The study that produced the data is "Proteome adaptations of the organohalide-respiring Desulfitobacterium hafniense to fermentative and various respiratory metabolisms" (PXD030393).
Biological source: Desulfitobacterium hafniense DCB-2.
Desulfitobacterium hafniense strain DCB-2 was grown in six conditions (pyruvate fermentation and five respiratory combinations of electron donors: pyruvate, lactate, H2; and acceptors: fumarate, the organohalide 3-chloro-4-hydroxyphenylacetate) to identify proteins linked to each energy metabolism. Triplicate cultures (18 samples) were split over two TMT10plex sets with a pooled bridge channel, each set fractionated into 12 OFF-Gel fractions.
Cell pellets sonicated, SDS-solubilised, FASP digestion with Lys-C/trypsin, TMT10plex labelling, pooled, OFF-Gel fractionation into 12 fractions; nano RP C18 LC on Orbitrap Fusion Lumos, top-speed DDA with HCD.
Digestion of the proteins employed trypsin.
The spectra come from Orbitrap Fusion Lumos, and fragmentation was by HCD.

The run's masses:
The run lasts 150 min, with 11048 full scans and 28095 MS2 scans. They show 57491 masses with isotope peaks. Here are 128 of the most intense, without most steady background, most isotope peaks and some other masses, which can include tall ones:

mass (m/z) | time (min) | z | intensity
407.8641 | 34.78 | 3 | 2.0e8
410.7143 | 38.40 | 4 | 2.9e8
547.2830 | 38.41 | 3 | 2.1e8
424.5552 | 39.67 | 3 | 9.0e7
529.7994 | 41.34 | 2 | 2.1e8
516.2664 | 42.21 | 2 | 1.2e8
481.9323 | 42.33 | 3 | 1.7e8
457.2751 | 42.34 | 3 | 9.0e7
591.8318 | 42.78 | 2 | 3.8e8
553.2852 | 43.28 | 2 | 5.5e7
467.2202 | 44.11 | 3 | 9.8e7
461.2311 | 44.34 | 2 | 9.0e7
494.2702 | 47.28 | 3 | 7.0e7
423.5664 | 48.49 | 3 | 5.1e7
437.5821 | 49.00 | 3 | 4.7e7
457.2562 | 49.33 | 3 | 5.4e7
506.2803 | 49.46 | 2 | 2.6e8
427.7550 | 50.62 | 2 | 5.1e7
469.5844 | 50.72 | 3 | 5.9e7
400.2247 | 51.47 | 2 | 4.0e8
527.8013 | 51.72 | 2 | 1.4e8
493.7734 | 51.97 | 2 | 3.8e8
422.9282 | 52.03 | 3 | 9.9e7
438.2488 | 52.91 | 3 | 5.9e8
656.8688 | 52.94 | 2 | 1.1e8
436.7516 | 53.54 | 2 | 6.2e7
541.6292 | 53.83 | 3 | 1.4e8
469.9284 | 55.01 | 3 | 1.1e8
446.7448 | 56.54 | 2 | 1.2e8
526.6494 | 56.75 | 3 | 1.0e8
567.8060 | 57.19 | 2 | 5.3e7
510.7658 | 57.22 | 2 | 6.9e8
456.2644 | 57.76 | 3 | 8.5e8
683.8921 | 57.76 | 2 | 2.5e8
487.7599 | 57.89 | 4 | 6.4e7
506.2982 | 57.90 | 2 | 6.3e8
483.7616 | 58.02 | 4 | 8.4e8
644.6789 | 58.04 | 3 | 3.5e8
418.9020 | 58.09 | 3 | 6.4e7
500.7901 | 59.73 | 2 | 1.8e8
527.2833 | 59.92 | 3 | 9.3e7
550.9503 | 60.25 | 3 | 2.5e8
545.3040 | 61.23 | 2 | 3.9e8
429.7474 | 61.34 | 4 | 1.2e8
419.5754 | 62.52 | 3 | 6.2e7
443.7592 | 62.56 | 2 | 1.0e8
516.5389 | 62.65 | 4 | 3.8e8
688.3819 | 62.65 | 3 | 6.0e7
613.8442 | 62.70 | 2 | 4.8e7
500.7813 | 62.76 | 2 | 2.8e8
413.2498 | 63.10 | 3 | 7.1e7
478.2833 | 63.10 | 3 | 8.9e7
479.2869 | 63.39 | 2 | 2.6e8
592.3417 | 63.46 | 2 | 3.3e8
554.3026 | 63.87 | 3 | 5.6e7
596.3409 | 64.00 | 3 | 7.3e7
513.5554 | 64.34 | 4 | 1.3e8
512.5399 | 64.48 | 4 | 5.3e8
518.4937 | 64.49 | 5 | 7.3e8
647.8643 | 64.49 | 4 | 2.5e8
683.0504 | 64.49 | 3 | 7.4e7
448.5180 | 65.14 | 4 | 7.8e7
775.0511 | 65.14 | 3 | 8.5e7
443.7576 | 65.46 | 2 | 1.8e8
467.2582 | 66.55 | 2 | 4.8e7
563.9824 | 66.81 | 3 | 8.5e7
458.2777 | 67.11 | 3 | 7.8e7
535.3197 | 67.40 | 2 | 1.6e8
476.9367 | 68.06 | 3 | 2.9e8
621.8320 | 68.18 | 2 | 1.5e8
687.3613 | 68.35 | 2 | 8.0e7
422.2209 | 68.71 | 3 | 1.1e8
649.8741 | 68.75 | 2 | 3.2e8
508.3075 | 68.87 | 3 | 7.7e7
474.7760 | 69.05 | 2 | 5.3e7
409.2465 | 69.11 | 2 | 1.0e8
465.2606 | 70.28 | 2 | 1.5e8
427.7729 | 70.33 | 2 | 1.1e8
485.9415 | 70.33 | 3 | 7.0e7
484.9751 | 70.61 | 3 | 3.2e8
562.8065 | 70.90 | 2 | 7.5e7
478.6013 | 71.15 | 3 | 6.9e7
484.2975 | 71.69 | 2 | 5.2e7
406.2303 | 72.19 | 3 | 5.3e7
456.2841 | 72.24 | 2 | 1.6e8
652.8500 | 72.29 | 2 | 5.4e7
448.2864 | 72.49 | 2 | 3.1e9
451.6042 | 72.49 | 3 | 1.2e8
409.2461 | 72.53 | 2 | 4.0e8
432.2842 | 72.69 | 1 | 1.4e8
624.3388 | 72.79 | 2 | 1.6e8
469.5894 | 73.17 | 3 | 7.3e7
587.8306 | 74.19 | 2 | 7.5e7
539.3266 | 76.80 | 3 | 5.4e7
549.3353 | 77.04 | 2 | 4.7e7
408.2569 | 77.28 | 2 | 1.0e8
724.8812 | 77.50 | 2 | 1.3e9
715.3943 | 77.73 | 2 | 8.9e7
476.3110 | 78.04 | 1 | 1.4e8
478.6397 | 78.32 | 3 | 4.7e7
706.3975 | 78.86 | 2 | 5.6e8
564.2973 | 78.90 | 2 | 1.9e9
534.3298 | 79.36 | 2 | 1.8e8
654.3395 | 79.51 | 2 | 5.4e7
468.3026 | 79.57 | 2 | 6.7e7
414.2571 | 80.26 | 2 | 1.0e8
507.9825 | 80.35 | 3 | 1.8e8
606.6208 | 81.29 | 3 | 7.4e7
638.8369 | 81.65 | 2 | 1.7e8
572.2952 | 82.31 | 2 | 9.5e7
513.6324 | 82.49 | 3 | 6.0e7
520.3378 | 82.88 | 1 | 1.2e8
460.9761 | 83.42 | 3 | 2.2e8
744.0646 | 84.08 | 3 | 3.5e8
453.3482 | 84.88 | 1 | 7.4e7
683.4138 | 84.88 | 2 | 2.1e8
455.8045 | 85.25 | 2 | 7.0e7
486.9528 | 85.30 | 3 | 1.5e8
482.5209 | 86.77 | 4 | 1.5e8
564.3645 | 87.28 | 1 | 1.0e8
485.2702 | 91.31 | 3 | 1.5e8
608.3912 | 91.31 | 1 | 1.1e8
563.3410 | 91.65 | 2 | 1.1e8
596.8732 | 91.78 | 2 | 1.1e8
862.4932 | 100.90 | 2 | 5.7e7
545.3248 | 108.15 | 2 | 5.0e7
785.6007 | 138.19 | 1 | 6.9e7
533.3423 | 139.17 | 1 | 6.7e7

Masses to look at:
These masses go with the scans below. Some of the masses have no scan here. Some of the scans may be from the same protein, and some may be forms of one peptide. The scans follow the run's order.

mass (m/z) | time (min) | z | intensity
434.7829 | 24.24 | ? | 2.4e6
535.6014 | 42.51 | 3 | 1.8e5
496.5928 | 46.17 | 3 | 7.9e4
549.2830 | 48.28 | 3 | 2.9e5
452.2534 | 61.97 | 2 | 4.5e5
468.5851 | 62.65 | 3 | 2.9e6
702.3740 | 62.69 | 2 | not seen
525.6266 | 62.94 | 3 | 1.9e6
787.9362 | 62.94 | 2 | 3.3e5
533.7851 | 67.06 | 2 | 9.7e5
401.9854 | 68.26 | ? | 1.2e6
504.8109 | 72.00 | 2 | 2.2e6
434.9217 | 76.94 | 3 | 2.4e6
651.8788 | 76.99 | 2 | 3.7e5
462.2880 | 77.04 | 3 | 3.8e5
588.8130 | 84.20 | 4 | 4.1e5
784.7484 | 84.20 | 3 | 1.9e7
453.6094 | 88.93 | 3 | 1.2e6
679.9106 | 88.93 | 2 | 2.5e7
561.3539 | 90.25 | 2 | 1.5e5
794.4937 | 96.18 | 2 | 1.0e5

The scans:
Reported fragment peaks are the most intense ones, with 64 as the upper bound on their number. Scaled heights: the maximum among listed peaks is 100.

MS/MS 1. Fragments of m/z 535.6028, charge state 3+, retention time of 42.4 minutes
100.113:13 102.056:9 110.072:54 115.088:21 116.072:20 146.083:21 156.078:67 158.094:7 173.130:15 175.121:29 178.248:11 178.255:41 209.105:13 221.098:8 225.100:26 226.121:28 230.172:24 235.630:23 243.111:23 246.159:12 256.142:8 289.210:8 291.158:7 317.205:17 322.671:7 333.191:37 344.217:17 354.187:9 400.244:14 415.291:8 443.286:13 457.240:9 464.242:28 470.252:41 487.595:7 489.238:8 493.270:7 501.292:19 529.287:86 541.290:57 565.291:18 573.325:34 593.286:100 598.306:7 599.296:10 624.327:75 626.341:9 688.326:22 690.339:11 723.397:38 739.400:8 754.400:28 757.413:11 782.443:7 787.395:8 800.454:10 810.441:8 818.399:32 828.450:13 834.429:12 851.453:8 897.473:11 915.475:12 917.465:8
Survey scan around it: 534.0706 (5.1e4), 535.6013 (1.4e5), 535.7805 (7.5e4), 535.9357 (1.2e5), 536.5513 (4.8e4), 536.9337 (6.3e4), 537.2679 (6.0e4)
What it could be: {"[TMT6plex]-SM[Oxidation]EPQVM[Oxidation]AHSAR": "near certain"}
Protein: Peptidase C45 acyl-coenzyme A:6-aminopenicillanic acid acyl-transferase (Dhaf_3984, B8FSY1)
Peak annotations: immonium E at 102.056; immonium H at 110.072; y1-17 at 158.094; y1 at 175.121; whole tag at 230.172; y4(2+) at 235.630; y2 at 246.159; a1 at 289.210; b1 at 317.205; y3 at 333.191; b2-64 at 400.244; b2 at 464.242; y4 at 470.252; b3-64 at 529.287; y5 at 541.290; a3 at 565.291; b3 at 593.286; y6-64 at 624.327; b4-64 at 626.341; y6 at 688.326; b4 at 690.339; y7-64 at 723.397; b5-64 at 754.400; y7 at 787.395; b5 at 818.399; y8-64 at 851.453; b6 at 917.465

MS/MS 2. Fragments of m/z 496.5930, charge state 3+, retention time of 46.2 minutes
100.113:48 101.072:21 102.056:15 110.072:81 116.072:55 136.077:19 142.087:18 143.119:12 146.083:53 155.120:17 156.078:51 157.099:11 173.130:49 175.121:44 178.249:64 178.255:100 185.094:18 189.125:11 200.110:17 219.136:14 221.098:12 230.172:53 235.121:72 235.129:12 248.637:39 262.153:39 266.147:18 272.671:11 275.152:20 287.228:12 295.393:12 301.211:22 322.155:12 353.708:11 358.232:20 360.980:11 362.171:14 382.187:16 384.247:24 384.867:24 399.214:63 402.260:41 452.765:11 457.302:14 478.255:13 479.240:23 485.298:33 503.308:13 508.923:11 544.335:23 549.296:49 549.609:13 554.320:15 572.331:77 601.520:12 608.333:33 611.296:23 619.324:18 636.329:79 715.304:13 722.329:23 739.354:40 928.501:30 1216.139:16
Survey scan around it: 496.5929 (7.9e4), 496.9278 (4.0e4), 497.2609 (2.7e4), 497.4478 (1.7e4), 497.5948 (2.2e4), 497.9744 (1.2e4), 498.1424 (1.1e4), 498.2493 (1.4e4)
What it could be: {"[TMT6plex]-ATM[Oxidation]SLQDPHSR": "near certain"}
Protein: Peptidoglycan-binding LysM (Dhaf_2242, B8FSR2)
Peak annotations: immonium Q at 101.072; immonium H at 110.072; y1 at 175.121; y3(2+) at 200.110; whole tag at 230.172; y4(2+) at 248.637; y2 at 262.153; b1 at 301.211; int PHS at 322.155; y3-17 at 382.187; b2-18 at 384.247; y3 at 399.214; b2 at 402.260; y4-18 at 478.255; y4-17 at 479.240; b3-64 at 485.298; b3 at 549.296; b4-64 at 572.331; a4 at 608.333; y5 at 611.296; b4 at 636.329; y6-17 at 722.329; y6 at 739.354; b7-64 at 928.501

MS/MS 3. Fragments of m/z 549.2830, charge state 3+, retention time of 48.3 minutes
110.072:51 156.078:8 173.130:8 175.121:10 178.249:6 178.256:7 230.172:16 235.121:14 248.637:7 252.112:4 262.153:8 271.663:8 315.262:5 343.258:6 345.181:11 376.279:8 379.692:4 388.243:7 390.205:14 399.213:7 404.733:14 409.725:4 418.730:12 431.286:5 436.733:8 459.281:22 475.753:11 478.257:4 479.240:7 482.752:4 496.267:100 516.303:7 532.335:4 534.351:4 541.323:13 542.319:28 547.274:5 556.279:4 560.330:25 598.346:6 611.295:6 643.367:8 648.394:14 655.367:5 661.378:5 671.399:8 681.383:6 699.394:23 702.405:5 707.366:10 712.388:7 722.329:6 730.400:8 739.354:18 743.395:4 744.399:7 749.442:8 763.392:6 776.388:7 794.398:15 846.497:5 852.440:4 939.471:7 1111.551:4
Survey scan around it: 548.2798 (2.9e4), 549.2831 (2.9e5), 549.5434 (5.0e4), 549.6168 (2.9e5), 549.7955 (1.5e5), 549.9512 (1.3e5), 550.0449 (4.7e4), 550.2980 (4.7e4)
Against scan 2, this peptide measures about 158.07 Da heavier. Recurring here: scan 2's y1, y2, y3, y4(2+), y5 and y6. Moved by the same mass: scan 2's b1 to 459.281 (b3 here), b2 to 560.330 (b4 here), b3 to 707.366 (b5 here), b4 to 794.398 (b6 here).
What it could be: {"[TMT6plex]-TGATM[Oxidation]SLQDPHSR": "near certain"}
Protein: Peptidoglycan-binding LysM (Dhaf_2242, B8FSR2)
Peak annotations: immonium H at 110.072; y1 at 175.121; whole tag at 230.172; int PH at 235.121; y4(2+) at 248.637; y2 at 262.153; b2 at 388.243; y3 at 399.213; a3 at 431.286; b3 at 459.281; y4-18 at 478.257; y4-17 at 479.240; y4 at 496.267; a4 at 532.335; b4-18 at 542.319; b4 at 560.330; y5 at 611.295; b5-64 at 643.367; b5 at 707.366; y6-17 at 722.329; b6-64 at 730.400; y6 at 739.354; b6-18 at 776.388; b6 at 794.398; y7 at 852.440; y8 at 939.471

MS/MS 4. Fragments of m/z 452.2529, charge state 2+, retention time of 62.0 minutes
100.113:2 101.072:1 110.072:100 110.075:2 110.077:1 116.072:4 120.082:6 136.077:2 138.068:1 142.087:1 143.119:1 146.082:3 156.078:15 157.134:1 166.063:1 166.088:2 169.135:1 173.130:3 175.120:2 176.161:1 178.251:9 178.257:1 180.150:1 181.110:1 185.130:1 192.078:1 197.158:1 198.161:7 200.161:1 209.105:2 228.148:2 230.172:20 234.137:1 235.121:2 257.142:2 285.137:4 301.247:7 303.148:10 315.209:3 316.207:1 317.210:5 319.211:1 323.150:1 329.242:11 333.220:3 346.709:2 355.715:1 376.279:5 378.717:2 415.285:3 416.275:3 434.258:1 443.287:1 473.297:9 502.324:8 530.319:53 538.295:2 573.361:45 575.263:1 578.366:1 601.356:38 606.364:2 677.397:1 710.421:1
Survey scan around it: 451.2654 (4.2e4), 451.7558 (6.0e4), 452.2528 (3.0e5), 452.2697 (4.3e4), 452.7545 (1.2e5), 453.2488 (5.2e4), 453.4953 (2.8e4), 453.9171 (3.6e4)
What it could be: {"[TMT6plex]-VSGGAHF": "very likely"}
Protein: Accessory gene regulator B (Dhaf_0915, B8FY91)
Peak annotations: immonium H at 110.072; immonium F at 120.082; y1 at 166.088; int AH-28 at 181.110; int AH at 209.105; whole tag at 230.172; y2-18 at 285.137; a1 at 301.247; y2 at 303.148; int GGAH at 323.150; b1 at 329.242; b2 at 416.275; b3 at 473.297; a4 at 502.324; b4 at 530.319; a5 at 573.361; y6 at 575.263; b5 at 601.356

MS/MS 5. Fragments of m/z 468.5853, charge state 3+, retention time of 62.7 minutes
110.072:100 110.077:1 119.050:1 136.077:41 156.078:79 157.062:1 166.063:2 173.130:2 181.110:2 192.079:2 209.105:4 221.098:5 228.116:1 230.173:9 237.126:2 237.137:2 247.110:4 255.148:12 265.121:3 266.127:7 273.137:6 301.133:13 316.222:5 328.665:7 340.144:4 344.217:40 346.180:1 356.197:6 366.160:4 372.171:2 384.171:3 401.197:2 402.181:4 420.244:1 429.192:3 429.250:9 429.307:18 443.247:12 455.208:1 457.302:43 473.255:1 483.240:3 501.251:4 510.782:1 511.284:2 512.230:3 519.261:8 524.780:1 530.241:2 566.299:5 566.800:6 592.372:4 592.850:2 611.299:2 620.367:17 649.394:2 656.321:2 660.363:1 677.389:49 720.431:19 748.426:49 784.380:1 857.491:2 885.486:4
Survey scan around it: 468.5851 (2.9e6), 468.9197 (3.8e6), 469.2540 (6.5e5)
What it could be: {"[TMT6plex]-NLYGAHYTVH": "near certain"}
Protein: DNA polymerase III PolC-type (polC, B8FYI4)
Peak annotations: immonium H at 110.072; immonium Y at 136.077; y1 at 156.078; int AH-28 at 181.110; int AH at 209.105; whole tag at 230.173; int YT-28 at 237.126; y2-18 at 237.137; int YT-18 at 247.110; y2 at 255.148; int YT at 265.121; int GAH at 266.127; int HY-28 at 273.137; int HY at 301.133; a1 at 316.222; y5(2+) at 328.665; b1 at 344.217; y3 at 356.197; int AHY at 372.171; int HYT-18 at 384.171; int HYT at 402.181; int YGAH at 429.192; a2 at 429.307; b6(2+) at 443.247; b2 at 457.302; y4-18 at 501.251; y4 at 519.261; b7(2+) at 524.780; b8-18(2+) at 566.299; b8-18(2+) M+1 at 566.800; a3 at 592.372; b3 at 620.367; a4 at 649.394; y5 at 656.321; b4-17 at 660.363; b4 at 677.389; a5 at 720.431; b5 at 748.426; y7 at 784.380; a6 at 857.491; b6 at 885.486

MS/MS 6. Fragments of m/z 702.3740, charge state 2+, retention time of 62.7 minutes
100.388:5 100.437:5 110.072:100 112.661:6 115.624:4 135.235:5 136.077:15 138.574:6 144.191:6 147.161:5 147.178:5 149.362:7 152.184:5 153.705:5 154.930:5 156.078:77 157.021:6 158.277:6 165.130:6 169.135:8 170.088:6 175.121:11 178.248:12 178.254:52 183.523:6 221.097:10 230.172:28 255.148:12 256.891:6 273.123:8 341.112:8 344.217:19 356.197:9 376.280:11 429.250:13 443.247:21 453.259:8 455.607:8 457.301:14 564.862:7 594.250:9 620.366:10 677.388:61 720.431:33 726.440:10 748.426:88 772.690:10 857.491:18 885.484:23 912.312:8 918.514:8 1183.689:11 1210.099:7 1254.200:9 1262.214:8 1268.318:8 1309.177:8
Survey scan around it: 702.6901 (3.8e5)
Same neutral mass as scan 5, in a different charge state and at about the same time. Recurring here: scan 5's b3, b4, b5, b6, b6(2+), y1, y2 and y3.
What it could be: {"[TMT6plex]-NLYGAHYTVH": "near certain"}
Protein: DNA polymerase III PolC-type (polC, B8FYI4)
Peak annotations: immonium H at 110.072; immonium Y at 136.077; y1 at 156.078; whole tag at 230.172; y2 at 255.148; b1 at 344.217; y3 at 356.197; b6(2+) at 443.247; b2 at 457.301; b3 at 620.366; b4 at 677.388; a5 at 720.431; b5 at 748.426; a6 at 857.491; b6 at 885.484

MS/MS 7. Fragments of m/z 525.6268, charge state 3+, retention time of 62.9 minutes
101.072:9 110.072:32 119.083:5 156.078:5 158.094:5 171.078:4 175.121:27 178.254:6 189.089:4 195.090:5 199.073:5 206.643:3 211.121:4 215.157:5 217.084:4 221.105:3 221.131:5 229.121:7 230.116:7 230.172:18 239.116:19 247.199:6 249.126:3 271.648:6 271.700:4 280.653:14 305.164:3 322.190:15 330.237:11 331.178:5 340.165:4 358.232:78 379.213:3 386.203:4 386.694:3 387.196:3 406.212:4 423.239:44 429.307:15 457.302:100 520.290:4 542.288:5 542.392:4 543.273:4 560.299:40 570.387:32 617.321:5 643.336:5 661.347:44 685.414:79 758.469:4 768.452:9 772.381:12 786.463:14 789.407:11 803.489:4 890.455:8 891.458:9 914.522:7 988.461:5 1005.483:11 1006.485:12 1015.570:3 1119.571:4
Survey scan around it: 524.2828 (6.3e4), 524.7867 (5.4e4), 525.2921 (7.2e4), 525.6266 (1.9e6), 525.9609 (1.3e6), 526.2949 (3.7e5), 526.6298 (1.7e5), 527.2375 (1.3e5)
What it could be: {"[TMT6plex]-QVIDTQTHTFR": "near certain"}
Protein: Transcriptional regulator, XRE family (Dhaf_2097, B8FRZ5)
Peak annotations: immonium Q at 101.072; immonium H at 110.072; y1-17 at 158.094; y1 at 175.121; int DT-28 at 189.089; int DT-18 at 199.073; int TH-28 at 211.121; int DT at 217.084; int TH-18 at 221.105; int TF-28 at 221.131; int ID at 229.121; int TQ at 230.116; whole tag at 230.172; int TH at 239.116; int TF at 249.126; y4-18(2+) at 271.648; y4(2+) at 280.653; y2-17 at 305.164; y2 at 322.190; a1 at 330.237; y5(2+) at 331.178; int THT at 340.165; b1 at 358.232; y6-18(2+) at 386.203; y6-17(2+) at 386.694; y3-17 at 406.212; y3 at 423.239; a2 at 429.307; b2 at 457.302; y4-18 at 542.288; a3 at 542.392; y4-17 at 543.273; y4 at 560.299; b3 at 570.387; y5-18 at 643.336; y5 at 661.347; b4 at 685.414; a5 at 758.469; b5-18 at 768.452; y6-17 at 772.381; b5 at 786.463; y6 at 789.407; y7 at 890.455; y7 M+1 at 891.458; b6 at 914.522; y8-17 at 988.461; y8 at 1005.483; y8 M+1 at 1006.485; b7 at 1015.570

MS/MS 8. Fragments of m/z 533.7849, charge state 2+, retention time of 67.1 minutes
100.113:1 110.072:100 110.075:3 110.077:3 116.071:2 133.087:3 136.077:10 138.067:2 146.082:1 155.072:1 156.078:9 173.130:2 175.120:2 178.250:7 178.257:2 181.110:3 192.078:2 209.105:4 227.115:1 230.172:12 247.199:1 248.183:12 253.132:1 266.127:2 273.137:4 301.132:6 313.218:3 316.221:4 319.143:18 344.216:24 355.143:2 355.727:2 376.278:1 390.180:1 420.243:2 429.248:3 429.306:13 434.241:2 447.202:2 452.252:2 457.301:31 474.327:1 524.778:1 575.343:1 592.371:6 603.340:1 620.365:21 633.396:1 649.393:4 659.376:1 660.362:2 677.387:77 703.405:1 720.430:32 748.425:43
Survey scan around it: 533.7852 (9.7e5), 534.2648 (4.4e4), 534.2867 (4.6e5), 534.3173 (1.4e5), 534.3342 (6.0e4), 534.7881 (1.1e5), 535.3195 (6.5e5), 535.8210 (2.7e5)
Against scan 6, this peptide measures about 337.18 Da lighter. Recurring here: that scan's b1, b2, b3, b4 and b5.
What it could be: {"[TMT6plex]-NLYGAHY": "very likely"}
Protein: DNA polymerase III PolC-type (polC, B8FYI4)
Peak annotations: immonium H at 110.072; immonium Y at 136.077; int AH-28 at 181.110; int AH at 209.105; whole tag at 230.172; int GAH at 266.127; y2-18 at 301.132; a1 at 316.221; y2 at 319.143; b1 at 344.216; y3 at 390.180; a2 at 429.306; b6-18(2+) at 434.241; y4 at 447.202; b2 at 457.301; p-18(2+) at 524.778; a3 at 592.371; b3-17 at 603.340; b3 at 620.365; a4 at 649.393; b4-18 at 659.376; b4-17 at 660.362; b4 at 677.387; a5 at 720.430; b5 at 748.425

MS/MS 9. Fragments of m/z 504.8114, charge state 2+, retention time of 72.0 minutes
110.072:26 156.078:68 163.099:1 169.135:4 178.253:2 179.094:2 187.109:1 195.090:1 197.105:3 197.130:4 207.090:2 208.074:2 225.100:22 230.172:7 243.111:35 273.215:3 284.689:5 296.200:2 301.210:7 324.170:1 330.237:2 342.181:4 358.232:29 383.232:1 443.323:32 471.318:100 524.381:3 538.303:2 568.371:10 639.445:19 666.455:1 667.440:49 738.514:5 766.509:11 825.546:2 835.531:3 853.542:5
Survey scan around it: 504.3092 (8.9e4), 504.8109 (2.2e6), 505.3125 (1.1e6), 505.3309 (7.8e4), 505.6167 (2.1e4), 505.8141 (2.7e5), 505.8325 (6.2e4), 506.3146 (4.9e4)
What it could be: {"[TMT6plex]-AGIPVVSH": "near certain"}
Protein: 3-methyl-2-oxobutanoate hydroxymethyltransferase (panB, B8G1S3)
Peak annotations: immonium H at 110.072; y1 at 156.078; int PV-28 at 169.135; int VS at 187.109; int PV at 197.130; y2-18 at 225.100; whole tag at 230.172; y2 at 243.111; a1 at 273.215; int PVV at 296.200; b1 at 301.210; y3-18 at 324.170; a2 at 330.237; y3 at 342.181; b2 at 358.232; int PVVS at 383.232; a3 at 443.323; b3 at 471.318; y5 at 538.303; b4 at 568.371; a5 at 639.445; b5 at 667.440; a6 at 738.514; b6 at 766.509; a7 at 825.546; b7-18 at 835.531; b7 at 853.542

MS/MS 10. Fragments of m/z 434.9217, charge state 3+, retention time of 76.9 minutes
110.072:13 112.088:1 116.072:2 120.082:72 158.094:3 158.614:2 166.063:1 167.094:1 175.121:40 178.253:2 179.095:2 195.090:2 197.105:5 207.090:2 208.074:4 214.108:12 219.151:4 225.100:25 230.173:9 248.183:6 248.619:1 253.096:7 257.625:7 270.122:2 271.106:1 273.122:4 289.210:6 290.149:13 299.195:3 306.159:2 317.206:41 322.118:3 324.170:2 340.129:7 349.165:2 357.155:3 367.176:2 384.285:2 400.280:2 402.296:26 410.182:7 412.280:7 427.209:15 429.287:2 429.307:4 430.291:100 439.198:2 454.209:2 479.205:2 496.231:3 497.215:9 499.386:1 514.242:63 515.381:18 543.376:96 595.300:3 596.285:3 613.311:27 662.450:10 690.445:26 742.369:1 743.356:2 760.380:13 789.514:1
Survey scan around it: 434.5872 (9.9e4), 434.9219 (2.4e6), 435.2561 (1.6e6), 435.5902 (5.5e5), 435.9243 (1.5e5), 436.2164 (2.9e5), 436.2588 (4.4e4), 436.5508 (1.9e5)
What it could be: {"[TMT6plex]-SLLFVSHDR": "near certain"}
Protein: ABC transporter related (Dhaf_1085, B8FZS1)
Peak annotations: immonium H at 110.072; immonium R-17 at 112.088; immonium F at 120.082; y1-17 at 158.094; y1 at 175.121; int SH-28 at 197.105; int SH-18 at 207.090; y3(2+) at 214.108; int SH at 225.100; whole tag at 230.173; y4-18(2+) at 248.619; int HD at 253.096; y4(2+) at 257.625; y2-17 at 273.122; a1 at 289.210; y2 at 290.149; int VSH-18 at 306.159; b1 at 317.206; int SHD-18 at 322.118; int VSH at 324.170; int SHD at 340.129; a2 at 402.296; y3-17 at 410.182; b2-18 at 412.280; y3 at 427.209; b2 at 430.291; int VSHD at 439.198; y4-18 at 496.231; y4-17 at 497.215; y4 at 514.242; a3 at 515.381; b3 at 543.376; y5-18 at 595.300; y5-17 at 596.285; y5 at 613.311; a4 at 662.450; b4 at 690.445; y6-18 at 742.369; y6-17 at 743.356; y6 at 760.380; b5 at 789.514

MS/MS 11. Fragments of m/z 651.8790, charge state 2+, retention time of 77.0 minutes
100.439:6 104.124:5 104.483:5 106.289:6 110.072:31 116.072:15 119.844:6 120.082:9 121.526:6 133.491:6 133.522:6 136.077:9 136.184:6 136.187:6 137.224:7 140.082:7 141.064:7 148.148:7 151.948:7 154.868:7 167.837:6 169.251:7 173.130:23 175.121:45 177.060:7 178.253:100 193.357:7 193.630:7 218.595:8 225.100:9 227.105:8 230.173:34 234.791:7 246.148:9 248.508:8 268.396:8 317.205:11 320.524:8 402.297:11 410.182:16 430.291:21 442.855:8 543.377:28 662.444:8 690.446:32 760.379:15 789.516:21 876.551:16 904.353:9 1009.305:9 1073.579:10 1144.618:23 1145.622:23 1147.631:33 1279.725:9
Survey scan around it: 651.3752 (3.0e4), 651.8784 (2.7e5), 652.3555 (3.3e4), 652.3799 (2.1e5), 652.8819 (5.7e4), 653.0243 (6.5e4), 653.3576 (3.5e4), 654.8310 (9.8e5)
Same neutral mass as scan 10, at another charge and at about the same time. Shared peaks include that scan's b1, b2, b3, b4, b5, y1 and y6.
What it could be: {"[TMT6plex]-SLLFVSHDR": "near certain"}
Protein: ABC transporter related (Dhaf_1085, B8FZS1)
Peak annotations: immonium H at 110.072; immonium F at 120.082; y1 at 175.121; whole tag at 230.173; b1 at 317.205; a2 at 402.297; y3-17 at 410.182; b2 at 430.291; b3 at 543.377; b4 at 690.446; y6 at 760.379; b5 at 789.516; b6 at 876.551

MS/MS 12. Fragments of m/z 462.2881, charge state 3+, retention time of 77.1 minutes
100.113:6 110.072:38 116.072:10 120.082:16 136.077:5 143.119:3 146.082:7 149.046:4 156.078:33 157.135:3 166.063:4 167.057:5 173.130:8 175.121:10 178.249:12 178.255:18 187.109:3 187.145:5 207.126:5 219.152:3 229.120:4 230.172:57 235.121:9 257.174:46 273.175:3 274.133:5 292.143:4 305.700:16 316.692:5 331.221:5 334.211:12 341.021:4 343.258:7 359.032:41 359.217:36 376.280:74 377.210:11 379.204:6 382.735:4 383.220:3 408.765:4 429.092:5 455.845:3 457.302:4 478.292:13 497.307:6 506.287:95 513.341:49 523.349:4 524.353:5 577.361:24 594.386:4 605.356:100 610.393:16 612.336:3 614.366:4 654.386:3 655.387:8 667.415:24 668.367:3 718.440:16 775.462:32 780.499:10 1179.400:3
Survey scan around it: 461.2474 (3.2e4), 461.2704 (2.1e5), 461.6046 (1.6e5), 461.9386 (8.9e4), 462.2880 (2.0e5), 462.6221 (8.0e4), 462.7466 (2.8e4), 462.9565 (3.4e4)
What it could be: {"[TMT6plex]-EFVIGPHK[TMT6plex]": "near certain"}
Protein: Uncharacterized protein (Dhaf_4417, B8FVM0)
Peak annotations: immonium H at 110.072; immonium F at 120.082; int PH-28 at 207.126; whole tag at 230.172; int PH at 235.121; y2(2+) at 257.174; int GPH at 292.143; y3(2+) at 305.700; a1 at 331.221; y4(2+) at 334.211; b1 at 359.217; y1 at 376.280; a2 at 478.292; b2 at 506.287; y2 at 513.341; a3 at 577.361; b3 at 605.356; y3 at 610.393; y4 at 667.415; b4 at 718.440; b5 at 775.462; y5 at 780.499

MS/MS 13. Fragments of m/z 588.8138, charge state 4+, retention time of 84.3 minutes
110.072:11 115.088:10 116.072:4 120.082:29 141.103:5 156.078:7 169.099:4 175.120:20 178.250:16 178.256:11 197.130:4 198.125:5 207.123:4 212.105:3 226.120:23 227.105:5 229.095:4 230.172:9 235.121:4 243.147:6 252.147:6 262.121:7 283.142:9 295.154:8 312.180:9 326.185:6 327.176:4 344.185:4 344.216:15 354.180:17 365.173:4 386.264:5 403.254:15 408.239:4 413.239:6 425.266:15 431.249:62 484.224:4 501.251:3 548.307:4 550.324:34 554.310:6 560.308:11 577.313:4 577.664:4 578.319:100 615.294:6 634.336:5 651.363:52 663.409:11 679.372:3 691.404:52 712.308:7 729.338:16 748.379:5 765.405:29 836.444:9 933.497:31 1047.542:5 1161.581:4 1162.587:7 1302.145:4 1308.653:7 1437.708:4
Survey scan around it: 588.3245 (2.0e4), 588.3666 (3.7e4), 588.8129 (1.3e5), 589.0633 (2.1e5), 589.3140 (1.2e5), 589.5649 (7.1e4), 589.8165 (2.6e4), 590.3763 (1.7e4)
What it could be: {"[TMT6plex]-NSFIPQQFNNPANPEIHR": "near certain"}
Protein: cysteine synthase (Dhaf_1149, B8G0Z3)
Peak annotations: immonium H at 110.072; immonium F at 120.082; int PA-28 at 141.103; int PA at 169.099; y1 at 175.120; int PQ-28 at 198.125; int NP at 212.105; int PQ at 226.120; int PE at 227.105; int NN at 229.095; whole tag at 230.172; int FN at 262.121; int NPA at 283.142; y2-17 at 295.154; y2 at 312.180; y5(2+) at 326.185; b1 at 344.216; int PQQ at 354.180; a2 at 403.254; y3-17 at 408.239; b2-18 at 413.239; y3 at 425.266; b2 at 431.249; int PQQF at 501.251; a3 at 550.324; y4 at 554.310; b3-18 at 560.308; b3 at 578.319; int PQQFN at 615.294; y5-17 at 634.336; y5 at 651.363; a4 at 663.409; b4 at 691.404; int PQQFNN at 729.338; y6-17 at 748.379; y6 at 765.405; y7 at 836.444; y8 at 933.497; y9 at 1047.542; y10 at 1161.581; y11 at 1308.653

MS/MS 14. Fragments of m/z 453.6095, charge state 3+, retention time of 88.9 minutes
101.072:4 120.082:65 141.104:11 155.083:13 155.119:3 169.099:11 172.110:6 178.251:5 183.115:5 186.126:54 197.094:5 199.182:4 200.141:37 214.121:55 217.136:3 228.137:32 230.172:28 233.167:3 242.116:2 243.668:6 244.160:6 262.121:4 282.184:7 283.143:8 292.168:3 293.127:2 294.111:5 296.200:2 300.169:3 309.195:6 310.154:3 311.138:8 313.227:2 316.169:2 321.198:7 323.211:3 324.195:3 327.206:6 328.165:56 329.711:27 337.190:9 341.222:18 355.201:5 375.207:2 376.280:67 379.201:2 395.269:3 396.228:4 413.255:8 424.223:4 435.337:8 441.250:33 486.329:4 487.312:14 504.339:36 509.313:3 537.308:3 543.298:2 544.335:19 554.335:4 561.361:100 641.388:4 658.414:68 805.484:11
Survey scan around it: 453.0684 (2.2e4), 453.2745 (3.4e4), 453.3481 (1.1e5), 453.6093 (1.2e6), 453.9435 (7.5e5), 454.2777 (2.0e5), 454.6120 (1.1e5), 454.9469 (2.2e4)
What it could be: {"NVNLIFPGQK[TMT6plex]": "near certain"}
Protein: Peptidoglycan-binding LysM (Dhaf_2242, B8FSR2)
Peak annotations: immonium Q at 101.072; immonium F at 120.082; int PG at 155.083; a2 at 186.126; b2-17 at 197.094; int NL-28 at 200.141; b2 at 214.121; int NL at 228.137; whole tag at 230.172; y2-17(2+) at 244.160; int PGQ at 283.143; a3 at 300.169; b3-18 at 310.154; b3-17 at 311.138; y4-17(2+) at 321.198; int VNL at 327.206; b3 at 328.165; y4(2+) at 329.711; int NLI at 341.222; y1 at 376.280; a4 at 413.255; b4-17 at 424.223; b4 at 441.250; y2-18 at 486.329; y2-17 at 487.312; y2 at 504.339; b5-17 at 537.308; y3-17 at 544.335; b5 at 554.335; y3 at 561.361; y4-17 at 641.388; y4 at 658.414; y5 at 805.484

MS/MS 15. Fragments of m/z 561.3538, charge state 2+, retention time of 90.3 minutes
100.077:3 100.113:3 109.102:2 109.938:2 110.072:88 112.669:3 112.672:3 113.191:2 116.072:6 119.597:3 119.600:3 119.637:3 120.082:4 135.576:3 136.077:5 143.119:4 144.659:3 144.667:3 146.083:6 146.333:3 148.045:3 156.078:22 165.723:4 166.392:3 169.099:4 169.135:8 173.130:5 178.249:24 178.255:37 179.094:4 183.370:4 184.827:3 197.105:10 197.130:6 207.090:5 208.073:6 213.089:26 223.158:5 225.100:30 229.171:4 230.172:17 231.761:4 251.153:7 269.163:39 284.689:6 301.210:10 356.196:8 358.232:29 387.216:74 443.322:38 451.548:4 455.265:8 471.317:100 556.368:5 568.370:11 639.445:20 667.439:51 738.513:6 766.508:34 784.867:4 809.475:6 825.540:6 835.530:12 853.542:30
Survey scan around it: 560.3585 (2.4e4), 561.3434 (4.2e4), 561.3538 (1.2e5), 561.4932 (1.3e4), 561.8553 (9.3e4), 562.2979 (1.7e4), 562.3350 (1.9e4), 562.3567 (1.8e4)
Relative to scan 9, this peptide measures about 113.08 Da heavier. Shared peaks include that scan's b1, b2, b3, b4, b5, b6 and b7. Shifted by that mass: that scan's y1 to 269.163 (y2 here), y2 to 356.196 (y3 here), y3 to 455.265 (y4 here).
What it could be: {"[TMT6plex]-AGIPVVSHL": "near certain"}
Protein: 3-methyl-2-oxobutanoate hydroxymethyltransferase (panB, B8G1S3)
Peak annotations: immonium H at 110.072; int PV-28 at 169.135; int SH-28 at 197.105; int PV at 197.130; int SH-18 at 207.090; int SH at 225.100; whole tag at 230.172; y2-18 at 251.153; y2 at 269.163; b1 at 301.210; y3 at 356.196; b2 at 358.232; a3 at 443.322; y4 at 455.265; b3 at 471.317; b4 at 568.370; a5 at 639.445; b5 at 667.439; a6 at 738.513; b6 at 766.508; b7-18 at 835.530; b7 at 853.542

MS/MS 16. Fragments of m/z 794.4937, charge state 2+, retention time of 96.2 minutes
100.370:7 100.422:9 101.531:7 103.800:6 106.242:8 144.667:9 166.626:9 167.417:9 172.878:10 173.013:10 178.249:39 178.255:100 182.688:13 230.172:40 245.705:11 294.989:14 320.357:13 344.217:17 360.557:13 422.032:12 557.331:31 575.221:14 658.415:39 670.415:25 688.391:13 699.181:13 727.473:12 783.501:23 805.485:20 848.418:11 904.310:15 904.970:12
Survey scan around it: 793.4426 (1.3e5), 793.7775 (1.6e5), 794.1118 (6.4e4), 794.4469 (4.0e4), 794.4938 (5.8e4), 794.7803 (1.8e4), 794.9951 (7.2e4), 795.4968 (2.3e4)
Compared with scan 14, the neutral mass is about 229.17 Da heavier. Recurring here: that scan's y4 and y5. Shifted by that mass: that scan's b3 to 557.331, b4 to 670.415, b5 to 783.501.
What it could be: {"[TMT6plex]-NVNLIFPGQK[TMT6plex]": "near certain"}
Protein: Peptidoglycan-binding LysM (Dhaf_2242, B8FSR2)
Peak annotations: whole tag at 230.172; b1 at 344.217; b3 at 557.331; y4 at 658.415; b4 at 670.415; b5 at 783.501; y5 at 805.485

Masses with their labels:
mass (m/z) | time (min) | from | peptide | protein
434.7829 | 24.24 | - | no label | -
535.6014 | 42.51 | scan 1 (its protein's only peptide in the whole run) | [TMT6plex]-SM[Oxidation]EPQVM[Oxidation]AHSAR | Peptidase C45 acyl-coenzyme A:6-aminopenicillanic acid acyl-transferase (B8FSY1) (rests on one peptide)
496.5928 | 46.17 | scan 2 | [TMT6plex]-ATM[Oxidation]SLQDPHSR | Peptidoglycan-binding LysM (B8FSR2)
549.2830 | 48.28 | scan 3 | [TMT6plex]-TGATM[Oxidation]SLQDPHSR | Peptidoglycan-binding LysM (B8FSR2)
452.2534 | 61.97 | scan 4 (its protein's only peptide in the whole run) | [TMT6plex]-VSGGAHF | Accessory gene regulator B (B8FY91) (rests on one peptide)
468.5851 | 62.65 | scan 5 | [TMT6plex]-NLYGAHYTVH | polC
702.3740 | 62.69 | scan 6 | [TMT6plex]-NLYGAHYTVH | polC
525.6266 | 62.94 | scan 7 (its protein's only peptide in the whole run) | [TMT6plex]-QVIDTQTHTFR | Transcriptional regulator, XRE family (B8FRZ5) (rests on one peptide)
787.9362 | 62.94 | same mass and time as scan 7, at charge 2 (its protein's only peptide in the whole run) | [TMT6plex]-QVIDTQTHTFR | Transcriptional regulator, XRE family (B8FRZ5) (rests on one peptide)
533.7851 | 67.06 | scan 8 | [TMT6plex]-NLYGAHY | polC
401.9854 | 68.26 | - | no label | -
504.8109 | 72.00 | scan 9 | [TMT6plex]-AGIPVVSH | panB
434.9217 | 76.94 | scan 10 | [TMT6plex]-SLLFVSHDR | ABC transporter related (B8FZS1)
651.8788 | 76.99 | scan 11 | [TMT6plex]-SLLFVSHDR | ABC transporter related (B8FZS1)
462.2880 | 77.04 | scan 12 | [TMT6plex]-EFVIGPHK[TMT6plex] | Uncharacterized protein (B8FVM0)
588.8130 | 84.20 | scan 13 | [TMT6plex]-NSFIPQQFNNPANPEIHR | cysteine synthase (B8G0Z3)
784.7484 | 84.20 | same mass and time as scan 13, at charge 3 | [TMT6plex]-NSFIPQQFNNPANPEIHR | cysteine synthase (B8G0Z3)
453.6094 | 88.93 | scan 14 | NVNLIFPGQK[TMT6plex] | Peptidoglycan-binding LysM (B8FSR2)
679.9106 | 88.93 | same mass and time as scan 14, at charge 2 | NVNLIFPGQK[TMT6plex] | Peptidoglycan-binding LysM (B8FSR2)
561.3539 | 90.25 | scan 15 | [TMT6plex]-AGIPVVSHL | panB
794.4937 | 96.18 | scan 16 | [TMT6plex]-NVNLIFPGQK[TMT6plex] | Peptidoglycan-binding LysM (B8FSR2)

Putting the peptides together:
- Scans 2, 3, 14 and 16: 3 peptides of Peptidoglycan-binding LysM (Dhaf_2242, B8FSR2). These scans cover residues 101-110 and 306-318 of its 334 residues.
- Scans 5, 6 and 8: 2 peptides of DNA polymerase III PolC-type (polC, B8FYI4). These scans cover residues 141-150 of its 1447 residues.
- Scans 9 and 15: 2 peptides of 3-methyl-2-oxobutanoate hydroxymethyltransferase (panB, B8G1S3). These scans cover residues 129-137 of its 278 residues.